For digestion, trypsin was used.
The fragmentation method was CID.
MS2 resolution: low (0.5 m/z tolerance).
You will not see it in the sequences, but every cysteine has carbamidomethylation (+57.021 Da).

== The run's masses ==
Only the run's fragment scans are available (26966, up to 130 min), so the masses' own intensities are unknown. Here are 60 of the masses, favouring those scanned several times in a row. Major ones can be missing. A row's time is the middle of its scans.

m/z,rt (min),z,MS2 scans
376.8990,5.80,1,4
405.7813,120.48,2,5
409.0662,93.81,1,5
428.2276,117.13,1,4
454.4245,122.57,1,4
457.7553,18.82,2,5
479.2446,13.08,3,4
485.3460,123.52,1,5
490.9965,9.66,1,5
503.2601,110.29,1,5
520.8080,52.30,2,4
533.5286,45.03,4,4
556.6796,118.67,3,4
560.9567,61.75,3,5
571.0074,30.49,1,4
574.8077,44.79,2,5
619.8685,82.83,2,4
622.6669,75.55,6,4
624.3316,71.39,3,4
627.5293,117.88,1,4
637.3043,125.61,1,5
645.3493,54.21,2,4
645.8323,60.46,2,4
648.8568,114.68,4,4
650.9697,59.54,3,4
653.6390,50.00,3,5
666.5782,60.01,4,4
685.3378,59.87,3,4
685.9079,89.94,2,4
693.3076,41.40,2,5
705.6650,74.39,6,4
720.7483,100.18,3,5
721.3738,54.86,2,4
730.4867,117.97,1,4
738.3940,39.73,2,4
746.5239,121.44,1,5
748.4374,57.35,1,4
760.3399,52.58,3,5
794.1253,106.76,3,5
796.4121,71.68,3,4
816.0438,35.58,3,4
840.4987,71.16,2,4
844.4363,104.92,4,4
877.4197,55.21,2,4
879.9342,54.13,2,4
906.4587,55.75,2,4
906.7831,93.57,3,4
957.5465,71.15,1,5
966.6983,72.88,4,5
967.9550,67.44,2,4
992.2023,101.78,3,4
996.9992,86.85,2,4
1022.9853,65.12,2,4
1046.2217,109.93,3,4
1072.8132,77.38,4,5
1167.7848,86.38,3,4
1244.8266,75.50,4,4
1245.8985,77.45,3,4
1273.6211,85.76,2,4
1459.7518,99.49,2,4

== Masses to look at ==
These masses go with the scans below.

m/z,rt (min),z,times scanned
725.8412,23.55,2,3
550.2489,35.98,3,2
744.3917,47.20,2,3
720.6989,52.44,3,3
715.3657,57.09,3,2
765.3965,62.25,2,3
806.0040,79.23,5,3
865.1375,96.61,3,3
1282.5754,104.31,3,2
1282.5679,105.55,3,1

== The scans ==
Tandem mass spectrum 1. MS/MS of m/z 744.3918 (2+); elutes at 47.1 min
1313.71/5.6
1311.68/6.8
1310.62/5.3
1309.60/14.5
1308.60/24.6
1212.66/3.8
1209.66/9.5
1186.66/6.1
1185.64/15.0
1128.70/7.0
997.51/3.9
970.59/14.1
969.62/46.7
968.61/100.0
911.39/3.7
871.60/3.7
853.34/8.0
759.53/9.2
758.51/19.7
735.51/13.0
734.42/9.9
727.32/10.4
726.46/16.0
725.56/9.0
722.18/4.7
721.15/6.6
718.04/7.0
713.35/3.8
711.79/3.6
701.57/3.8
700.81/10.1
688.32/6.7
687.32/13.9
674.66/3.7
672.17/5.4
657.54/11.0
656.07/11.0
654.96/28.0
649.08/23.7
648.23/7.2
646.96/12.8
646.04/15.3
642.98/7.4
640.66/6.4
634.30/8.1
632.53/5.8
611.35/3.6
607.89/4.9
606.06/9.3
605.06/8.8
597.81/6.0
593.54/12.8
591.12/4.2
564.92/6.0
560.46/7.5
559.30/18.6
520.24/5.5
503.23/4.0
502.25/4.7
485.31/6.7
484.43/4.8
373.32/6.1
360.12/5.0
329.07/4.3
Interpreted peaks: 373.32 y3 +VVR, 559.30 y4 +W, 687.32 y5 +K, 758.51 y6 +A, 871.60 y7 +I, 968.61 y8 +P, 1128.70 y9 +C, 564.92 y9++, 1185.64 y10 +G, 593.54 y10++, 700.81 y12++ +SQ, 360.12 b4, 520.24 b5 +C, 502.25 b5-H2O, 713.35 b7-NH3, 911.39 b9-H2O, 657.54 y11++ or b12++, 735.51 precursor-H2O++, 560.46 y4 iso1, 688.32 y5 iso1, 759.53 y6 iso1, 969.62 y8 iso1
Candidates:
1. SSQGCPIAKWVVR | 0.99

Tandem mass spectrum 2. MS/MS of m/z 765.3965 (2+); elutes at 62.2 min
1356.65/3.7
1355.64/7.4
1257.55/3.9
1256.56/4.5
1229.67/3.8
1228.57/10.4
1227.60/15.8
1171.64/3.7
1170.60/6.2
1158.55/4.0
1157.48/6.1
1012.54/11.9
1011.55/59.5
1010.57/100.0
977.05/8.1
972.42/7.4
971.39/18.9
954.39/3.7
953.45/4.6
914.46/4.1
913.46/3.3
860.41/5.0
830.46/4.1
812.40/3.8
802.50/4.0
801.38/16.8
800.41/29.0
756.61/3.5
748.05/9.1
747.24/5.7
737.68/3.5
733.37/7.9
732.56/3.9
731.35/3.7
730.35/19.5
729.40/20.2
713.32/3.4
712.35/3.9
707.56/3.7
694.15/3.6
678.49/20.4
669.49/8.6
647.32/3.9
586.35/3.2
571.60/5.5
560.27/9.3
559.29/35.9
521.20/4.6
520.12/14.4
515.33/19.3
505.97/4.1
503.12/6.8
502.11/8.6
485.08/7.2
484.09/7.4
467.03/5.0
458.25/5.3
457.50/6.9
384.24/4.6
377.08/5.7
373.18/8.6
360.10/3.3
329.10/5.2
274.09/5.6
Compared with scan 1, the neutral mass is about 42.01 Da heavier. Shared peaks include that scan's b4, b5, y3 and y4. Moved by the same mass: that scan's y5 to 729.40, y6 to 800.41, y7 to 913.46, y8 to 1010.57, y9 to 1170.60.
Interpreted peaks: 274.09 y2 +VR, 373.18 y3 +V, 559.29 y4 +W, 729.40 y5 +K[Acetyl], 800.41 y6 +A, 913.46 y7 +I, 1010.57 y8 +P, 1170.60 y9 +C, 1227.60 y10 +G, 360.10 b4, 520.12 b5 +C, 971.39 b9, 1157.48 b10 +W, 1256.56 b11 +V, 502.11 b5-H2O, 953.45 b9-H2O, 678.49 y11++ or b12++, 521.20 b5 iso1, 560.27 y4 iso1, 972.42 b9 iso1, 1011.55 y8 iso1, 1158.55 b10 iso1, 1171.64 y9 iso1, 1228.57 y10 iso1, 1257.55 b11 iso1
Candidates:
1. SSQGCPIAK[Acetyl]WVVR | 0.99

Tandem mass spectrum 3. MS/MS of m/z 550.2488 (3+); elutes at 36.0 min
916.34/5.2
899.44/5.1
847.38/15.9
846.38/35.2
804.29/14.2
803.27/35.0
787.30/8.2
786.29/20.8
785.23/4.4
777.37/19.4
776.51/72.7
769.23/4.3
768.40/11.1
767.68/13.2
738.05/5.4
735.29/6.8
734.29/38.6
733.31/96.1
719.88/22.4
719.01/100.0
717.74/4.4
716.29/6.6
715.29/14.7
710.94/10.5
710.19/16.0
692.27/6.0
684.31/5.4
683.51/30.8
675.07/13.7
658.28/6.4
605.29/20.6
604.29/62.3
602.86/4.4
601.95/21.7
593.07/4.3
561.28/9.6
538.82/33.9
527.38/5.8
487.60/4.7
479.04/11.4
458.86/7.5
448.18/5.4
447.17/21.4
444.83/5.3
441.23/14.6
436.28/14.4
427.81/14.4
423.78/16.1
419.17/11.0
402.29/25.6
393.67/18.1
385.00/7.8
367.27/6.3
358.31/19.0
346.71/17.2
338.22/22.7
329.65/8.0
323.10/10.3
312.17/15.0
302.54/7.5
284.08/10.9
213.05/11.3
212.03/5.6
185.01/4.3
Interpreted peaks: 733.31 y5, 367.27 y5++, 710.19 y11++, 767.68 y12++ +D, 916.34 b8, 458.86 b8++, 738.05 b12++, 715.29 y5-H2O, 213.05 b2-H2O, 447.17 y3-NH3 or a4, 734.29 y5 iso1
Candidates:
1. DDDEQKANRLCER | 0.60
2. something else | 0.40

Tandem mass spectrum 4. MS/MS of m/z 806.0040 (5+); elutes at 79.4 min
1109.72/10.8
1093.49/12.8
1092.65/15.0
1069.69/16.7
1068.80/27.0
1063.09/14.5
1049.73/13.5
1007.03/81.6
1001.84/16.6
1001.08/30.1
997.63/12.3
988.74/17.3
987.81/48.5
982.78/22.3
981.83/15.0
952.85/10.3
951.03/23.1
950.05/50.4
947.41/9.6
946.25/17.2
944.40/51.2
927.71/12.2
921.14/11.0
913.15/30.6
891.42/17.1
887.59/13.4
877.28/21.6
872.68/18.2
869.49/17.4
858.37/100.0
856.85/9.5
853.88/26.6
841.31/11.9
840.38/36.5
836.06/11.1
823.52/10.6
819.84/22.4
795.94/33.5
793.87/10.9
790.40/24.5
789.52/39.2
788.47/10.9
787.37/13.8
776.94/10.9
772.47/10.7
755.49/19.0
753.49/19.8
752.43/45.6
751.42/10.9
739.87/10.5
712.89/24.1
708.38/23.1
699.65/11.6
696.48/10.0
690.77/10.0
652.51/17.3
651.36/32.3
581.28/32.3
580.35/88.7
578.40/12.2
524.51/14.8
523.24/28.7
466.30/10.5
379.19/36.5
Interpreted peaks: 379.19 y3 +GFR, 466.30 y4 +S, 523.24 y5 +G, 580.35 y6 +G, 651.36 y7 +A, 752.43 y8 +T, 823.52 y9 +A, 789.52 b15++, 946.25 b18++ +TIV, 950.05 b27+++, 987.81 b28+++ or b19-H2O++, 1068.80 y21++ or b30+++, 581.28 y6 iso1, 652.51 y7 iso1, 753.49 y8 iso1
Candidates:
1. QVSDGVAHIHASFNNTIVTITDRQGNALGWATAGGSGFR | 0.90

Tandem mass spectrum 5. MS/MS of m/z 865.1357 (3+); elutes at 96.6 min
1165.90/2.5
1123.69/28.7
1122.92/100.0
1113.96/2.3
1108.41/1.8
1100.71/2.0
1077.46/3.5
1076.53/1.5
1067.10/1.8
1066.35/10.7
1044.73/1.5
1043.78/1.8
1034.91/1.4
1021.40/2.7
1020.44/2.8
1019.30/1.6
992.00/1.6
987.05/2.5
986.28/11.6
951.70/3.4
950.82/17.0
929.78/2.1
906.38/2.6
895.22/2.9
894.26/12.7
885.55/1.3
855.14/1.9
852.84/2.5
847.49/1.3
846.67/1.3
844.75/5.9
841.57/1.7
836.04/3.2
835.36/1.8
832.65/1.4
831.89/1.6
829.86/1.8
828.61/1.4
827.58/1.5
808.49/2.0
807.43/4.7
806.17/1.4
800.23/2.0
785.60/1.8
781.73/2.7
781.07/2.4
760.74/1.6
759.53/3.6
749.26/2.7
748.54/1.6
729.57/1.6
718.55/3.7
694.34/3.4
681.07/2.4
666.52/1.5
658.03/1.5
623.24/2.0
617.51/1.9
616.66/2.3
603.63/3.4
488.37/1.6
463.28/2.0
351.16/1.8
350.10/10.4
Interpreted peaks: 350.10 y3 +PYA, 463.28 y4 +L, 623.24 y5 +C, 694.34 y6 +A, 807.43 y7 +I, 906.38 y8 +V, 759.53 b13++, 844.75 b15++ +GL, 894.26 b16++ +V, 950.82 b17++ +I, 986.28 b18++ +A, 1066.35 b19++ +C, 1122.92 b20++ +L, 351.16 y3 iso1, 808.49 y7 iso1
Candidates:
1. HLRPK[Acetyl]AMVSK[Acetyl]GDLGLVIACLPYA | 0.40
2. something else | 0.60

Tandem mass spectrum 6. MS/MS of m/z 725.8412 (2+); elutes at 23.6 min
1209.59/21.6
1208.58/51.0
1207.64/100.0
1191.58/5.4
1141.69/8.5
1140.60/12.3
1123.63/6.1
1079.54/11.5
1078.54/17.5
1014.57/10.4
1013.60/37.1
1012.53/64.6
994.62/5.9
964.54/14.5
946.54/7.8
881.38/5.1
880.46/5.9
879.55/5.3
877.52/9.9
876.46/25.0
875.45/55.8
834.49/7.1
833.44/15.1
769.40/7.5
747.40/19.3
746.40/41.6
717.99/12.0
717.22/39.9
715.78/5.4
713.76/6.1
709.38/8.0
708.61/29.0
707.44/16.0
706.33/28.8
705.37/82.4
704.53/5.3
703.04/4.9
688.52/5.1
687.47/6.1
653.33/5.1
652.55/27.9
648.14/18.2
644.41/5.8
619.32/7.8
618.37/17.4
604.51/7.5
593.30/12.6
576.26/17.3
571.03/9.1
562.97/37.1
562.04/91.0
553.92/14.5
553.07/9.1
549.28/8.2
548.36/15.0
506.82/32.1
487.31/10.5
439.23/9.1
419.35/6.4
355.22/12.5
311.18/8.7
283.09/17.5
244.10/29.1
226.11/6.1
Interpreted peaks: no ion series assigned
Candidates: not identified

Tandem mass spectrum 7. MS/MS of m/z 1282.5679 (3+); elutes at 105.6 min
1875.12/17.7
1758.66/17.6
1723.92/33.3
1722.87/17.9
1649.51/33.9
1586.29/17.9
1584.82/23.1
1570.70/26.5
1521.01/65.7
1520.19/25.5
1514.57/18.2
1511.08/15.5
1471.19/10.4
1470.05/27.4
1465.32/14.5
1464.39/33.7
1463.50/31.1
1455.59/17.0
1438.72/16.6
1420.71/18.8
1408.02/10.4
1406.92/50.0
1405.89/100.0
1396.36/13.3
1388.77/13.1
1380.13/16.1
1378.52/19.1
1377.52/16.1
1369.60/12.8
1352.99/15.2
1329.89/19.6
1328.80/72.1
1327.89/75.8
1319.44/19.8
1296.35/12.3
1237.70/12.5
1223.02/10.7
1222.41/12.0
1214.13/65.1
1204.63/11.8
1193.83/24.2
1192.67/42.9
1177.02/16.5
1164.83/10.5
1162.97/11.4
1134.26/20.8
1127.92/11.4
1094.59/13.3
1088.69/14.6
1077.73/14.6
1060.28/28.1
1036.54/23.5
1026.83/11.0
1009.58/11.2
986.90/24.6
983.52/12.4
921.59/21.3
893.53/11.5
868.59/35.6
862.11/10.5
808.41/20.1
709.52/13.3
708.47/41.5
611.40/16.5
Interpreted peaks: 611.40 y5, 708.47 y6 +P, 868.59 y7 +C, 983.52 y8 +D, 986.90 y17++, 1060.28 y18++ +F, 1327.89 y22++, 1377.52 y23++ +V, 1405.89 y24++ +G, 1463.50 y25++ +D, 808.41 b7, 921.59 b8 +I, 1036.54 b9 +D, 1192.67 b11 +GV, 1420.71 b13 +DL, 1388.77 b24++, 893.53 a8, 709.52 y6 iso1, 1193.83 b11 iso1
Candidates:
1. ALFAFEEIDGVDLCFFGMHVQEYGSDCPPPNQR | 0.90

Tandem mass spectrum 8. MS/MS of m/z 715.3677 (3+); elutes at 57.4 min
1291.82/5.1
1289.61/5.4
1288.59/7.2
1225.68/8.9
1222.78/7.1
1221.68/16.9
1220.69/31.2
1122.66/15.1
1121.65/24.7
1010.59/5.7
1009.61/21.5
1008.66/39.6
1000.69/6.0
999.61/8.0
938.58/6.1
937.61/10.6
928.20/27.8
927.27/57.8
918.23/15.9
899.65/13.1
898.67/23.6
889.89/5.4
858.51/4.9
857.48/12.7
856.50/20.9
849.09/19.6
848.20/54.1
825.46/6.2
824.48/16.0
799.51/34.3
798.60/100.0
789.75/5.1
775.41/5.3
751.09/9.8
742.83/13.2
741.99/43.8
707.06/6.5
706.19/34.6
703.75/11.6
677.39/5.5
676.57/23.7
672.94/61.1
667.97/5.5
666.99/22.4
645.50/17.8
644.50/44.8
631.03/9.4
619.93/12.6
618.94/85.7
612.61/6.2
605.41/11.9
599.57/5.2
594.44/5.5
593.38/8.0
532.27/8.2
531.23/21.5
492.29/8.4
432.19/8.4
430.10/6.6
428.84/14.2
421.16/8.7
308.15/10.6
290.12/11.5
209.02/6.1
Interpreted peaks: 430.10 y4, 644.50 y6 +TL, 856.50 y8 +PD, 428.84 y8++, 618.94 y11++ +SRH, 676.57 y12++ +D, 741.99 y13++ +M, 798.60 y14++ +I, 848.20 y15++ +V, 898.67 y16++ +T, 599.57 y16+++, 927.27 y17++ +G, 1008.66 y18++ +Y, 672.94 y18+++, 1288.59 b12, 751.09 b14++ +PD, 918.23 y17-H2O++, 999.61 y18-H2O++, 432.19 b5-H2O, 531.23 b6-H2O, 775.41 b8-H2O, 532.27 b6-H2O iso1, 645.50 y6 iso1, 857.48 y8 iso1, 1289.61 b12 iso1
Candidates:
1. GAYGTVIMDSRHPDTLLAAR | 0.99

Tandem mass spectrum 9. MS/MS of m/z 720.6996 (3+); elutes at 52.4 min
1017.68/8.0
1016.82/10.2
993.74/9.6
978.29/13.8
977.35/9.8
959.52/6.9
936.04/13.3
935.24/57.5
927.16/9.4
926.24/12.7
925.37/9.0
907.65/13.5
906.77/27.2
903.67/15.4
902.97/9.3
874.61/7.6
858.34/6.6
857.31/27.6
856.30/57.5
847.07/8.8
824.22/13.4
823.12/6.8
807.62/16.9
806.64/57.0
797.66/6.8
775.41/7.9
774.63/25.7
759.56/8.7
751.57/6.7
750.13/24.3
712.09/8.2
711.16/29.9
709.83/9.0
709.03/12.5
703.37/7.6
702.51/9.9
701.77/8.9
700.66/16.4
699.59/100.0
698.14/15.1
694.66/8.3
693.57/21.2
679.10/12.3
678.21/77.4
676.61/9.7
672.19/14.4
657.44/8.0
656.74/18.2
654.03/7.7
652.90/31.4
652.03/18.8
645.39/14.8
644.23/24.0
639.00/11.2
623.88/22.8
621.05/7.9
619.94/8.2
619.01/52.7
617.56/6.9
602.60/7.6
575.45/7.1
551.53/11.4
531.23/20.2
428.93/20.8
Against scan 8, the neutral mass is about 16.00 Da heavier. Recurring here: that scan's y8++, y11++ and y12++. Moved by the same mass, divided by the ion's charge: that scan's y14++ to 806.64, y16++ to 906.77, y17++ to 935.24, y18++ to 1016.82, y18+++ to 678.21.
Interpreted peaks: 759.56 y7, 428.93 y8++ +P, 619.01 y11++ +SRH, 676.61 y12++ +D, 806.64 y14++ +IM[Oxidation], 906.77 y16++ +TV, 935.24 y17++ +G, 1016.82 y18++ +Y, 678.21 y18+++, 652.90 b12++, 531.23 b6-H2O, 750.13 y13++ or b14-H2O++, 856.30 y8 or y15++, 993.74 b19++ or y9
Candidates:
1. GAYGTVIM[Oxidation]DSRHPDTLLAAR | 0.99

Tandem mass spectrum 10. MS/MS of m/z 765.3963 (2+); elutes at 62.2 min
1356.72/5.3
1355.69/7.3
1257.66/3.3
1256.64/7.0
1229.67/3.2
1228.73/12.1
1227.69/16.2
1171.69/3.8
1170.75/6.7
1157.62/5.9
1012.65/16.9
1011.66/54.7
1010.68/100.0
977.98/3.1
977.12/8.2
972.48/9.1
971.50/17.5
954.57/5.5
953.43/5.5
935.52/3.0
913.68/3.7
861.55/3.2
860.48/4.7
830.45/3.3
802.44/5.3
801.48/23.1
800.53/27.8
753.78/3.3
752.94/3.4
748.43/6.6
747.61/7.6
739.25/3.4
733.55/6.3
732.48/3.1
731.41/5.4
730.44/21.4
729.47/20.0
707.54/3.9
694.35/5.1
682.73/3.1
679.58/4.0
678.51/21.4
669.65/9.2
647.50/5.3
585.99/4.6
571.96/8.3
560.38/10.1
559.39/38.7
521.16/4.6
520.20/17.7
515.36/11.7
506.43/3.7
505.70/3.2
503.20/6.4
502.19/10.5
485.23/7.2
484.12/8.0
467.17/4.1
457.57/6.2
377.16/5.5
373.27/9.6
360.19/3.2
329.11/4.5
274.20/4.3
The same precursor as scan 2 and at about the same time. Recurring here: that scan's y3, y4, y5, y6, y7, y8, y9 and y10.
Interpreted peaks: 274.20 y2 +VR, 373.27 y3 +V, 559.39 y4 +W, 729.47 y5 +K[Acetyl], 800.53 y6 +A, 913.68 y7 +I, 1010.68 y8 +P, 1170.75 y9 +C, 585.99 y9++, 1227.69 y10 +G, 360.19 b4, 520.20 b5 +C, 730.44 b7 +PI, 971.50 b9 +AK[Acetyl], 1157.62 b10 +W, 1256.64 b11 +V, 502.19 b5-H2O, 953.43 b9-H2O, 678.51 y11++ or b12++, 521.16 b5 iso1, 560.38 y4 iso1, 731.41 b7 iso1, 972.48 b9 iso1, 1011.66 y8 iso1, 1171.69 y9 iso1, 1228.73 y10 iso1, 1257.66 b11 iso1
Candidates:
1. SSQGCPIAK[Acetyl]WVVR | 0.99

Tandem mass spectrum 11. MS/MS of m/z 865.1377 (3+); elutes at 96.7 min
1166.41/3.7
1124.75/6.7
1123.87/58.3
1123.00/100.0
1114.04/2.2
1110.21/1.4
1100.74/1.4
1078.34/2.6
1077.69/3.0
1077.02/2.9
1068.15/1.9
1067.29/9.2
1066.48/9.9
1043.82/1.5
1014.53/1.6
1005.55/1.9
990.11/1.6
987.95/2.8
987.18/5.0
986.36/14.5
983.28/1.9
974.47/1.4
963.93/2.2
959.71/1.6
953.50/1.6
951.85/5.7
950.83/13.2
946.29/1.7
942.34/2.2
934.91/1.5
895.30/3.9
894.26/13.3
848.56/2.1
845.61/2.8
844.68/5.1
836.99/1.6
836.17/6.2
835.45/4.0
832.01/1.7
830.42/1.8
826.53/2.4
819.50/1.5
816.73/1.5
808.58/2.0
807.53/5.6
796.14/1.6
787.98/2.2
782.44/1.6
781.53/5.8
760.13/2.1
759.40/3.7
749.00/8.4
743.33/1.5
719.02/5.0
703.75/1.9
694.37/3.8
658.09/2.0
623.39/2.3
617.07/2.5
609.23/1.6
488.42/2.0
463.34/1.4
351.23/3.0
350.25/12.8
Interpreted peaks: 350.25 y3 +PYA, 623.39 y5 +CL, 694.37 y6 +A, 807.53 y7 +I, 488.42 b8++, 617.07 b10++ +SK[Acetyl], 759.40 b13++ +GDL, 787.98 b14++ +G, 844.68 b15++ +L, 894.26 b16++ +V, 950.83 b17++ +I, 986.36 b18++ +A, 1066.48 b19++ +C, 1123.00 b20++ +L, 749.00 b20+++, 351.23 y3 iso1, 808.58 y7 iso1
Candidates:
1. HLRPK[Acetyl]AMVSK[Acetyl]GDLGLVIACLPYA | 0.40
2. something else | 0.60

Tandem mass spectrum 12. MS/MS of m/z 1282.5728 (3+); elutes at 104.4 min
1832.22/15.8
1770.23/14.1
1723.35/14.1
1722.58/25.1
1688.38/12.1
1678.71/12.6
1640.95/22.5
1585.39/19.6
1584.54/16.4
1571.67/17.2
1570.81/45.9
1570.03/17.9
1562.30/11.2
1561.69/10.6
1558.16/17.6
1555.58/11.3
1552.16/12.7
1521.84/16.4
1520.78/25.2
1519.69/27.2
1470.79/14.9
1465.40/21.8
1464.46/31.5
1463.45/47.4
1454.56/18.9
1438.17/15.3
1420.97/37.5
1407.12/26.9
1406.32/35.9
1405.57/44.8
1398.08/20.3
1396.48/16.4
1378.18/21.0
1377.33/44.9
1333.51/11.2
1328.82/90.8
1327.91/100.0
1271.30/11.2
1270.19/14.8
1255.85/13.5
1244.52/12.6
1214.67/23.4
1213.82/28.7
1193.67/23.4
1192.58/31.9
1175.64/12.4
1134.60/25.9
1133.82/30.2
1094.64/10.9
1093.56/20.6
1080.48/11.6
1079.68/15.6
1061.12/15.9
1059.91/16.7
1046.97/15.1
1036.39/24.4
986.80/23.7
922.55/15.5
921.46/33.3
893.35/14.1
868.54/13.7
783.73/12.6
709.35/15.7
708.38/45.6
Same precursor as scan 7. The peaks in common include scan 7's b11, y6, y7, y18++, y22++, y23++, y24++ and y25++.
Interpreted peaks: 708.38 y6, 868.54 y7 +C, 1059.91 y18++, 1133.82 y19++ +F, 1327.91 y22++ +DLC, 1377.33 y23++ +V, 1405.57 y24++ +G, 1463.45 y25++ +D, 1519.69 y26++ +I, 1722.58 y29++ +FEE, 921.46 b8, 1036.39 b9 +D, 1093.56 b10 +G, 1192.58 b11 +V, 1213.82 y20++ or b21++, 709.35 y6 iso1, 922.55 b8 iso1, 1094.64 b10 iso1, 1193.67 b11 iso1
Candidates:
1. ALFAFEEIDGVDLCFFGMHVQEYGSDCPPPNQR | 0.90

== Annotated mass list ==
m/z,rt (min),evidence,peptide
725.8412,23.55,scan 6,not assigned
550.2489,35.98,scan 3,DDDEQKANRLCER (uncertain)
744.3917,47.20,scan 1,SSQGCPIAKWVVR
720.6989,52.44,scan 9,GAYGTVIM[Oxidation]DSRHPDTLLAAR
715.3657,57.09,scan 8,GAYGTVIMDSRHPDTLLAAR
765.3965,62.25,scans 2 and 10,SSQGCPIAK[Acetyl]WVVR
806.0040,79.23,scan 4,QVSDGVAHIHASFNNTIVTITDRQGNALGWATAGGSGFR
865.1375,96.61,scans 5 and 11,HLRPK[Acetyl]AMVSK[Acetyl]GDLGLVIACLPYA (only a guess)
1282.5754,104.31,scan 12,ALFAFEEIDGVDLCFFGMHVQEYGSDCPPPNQR
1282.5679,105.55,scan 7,ALFAFEEIDGVDLCFFGMHVQEYGSDCPPPNQR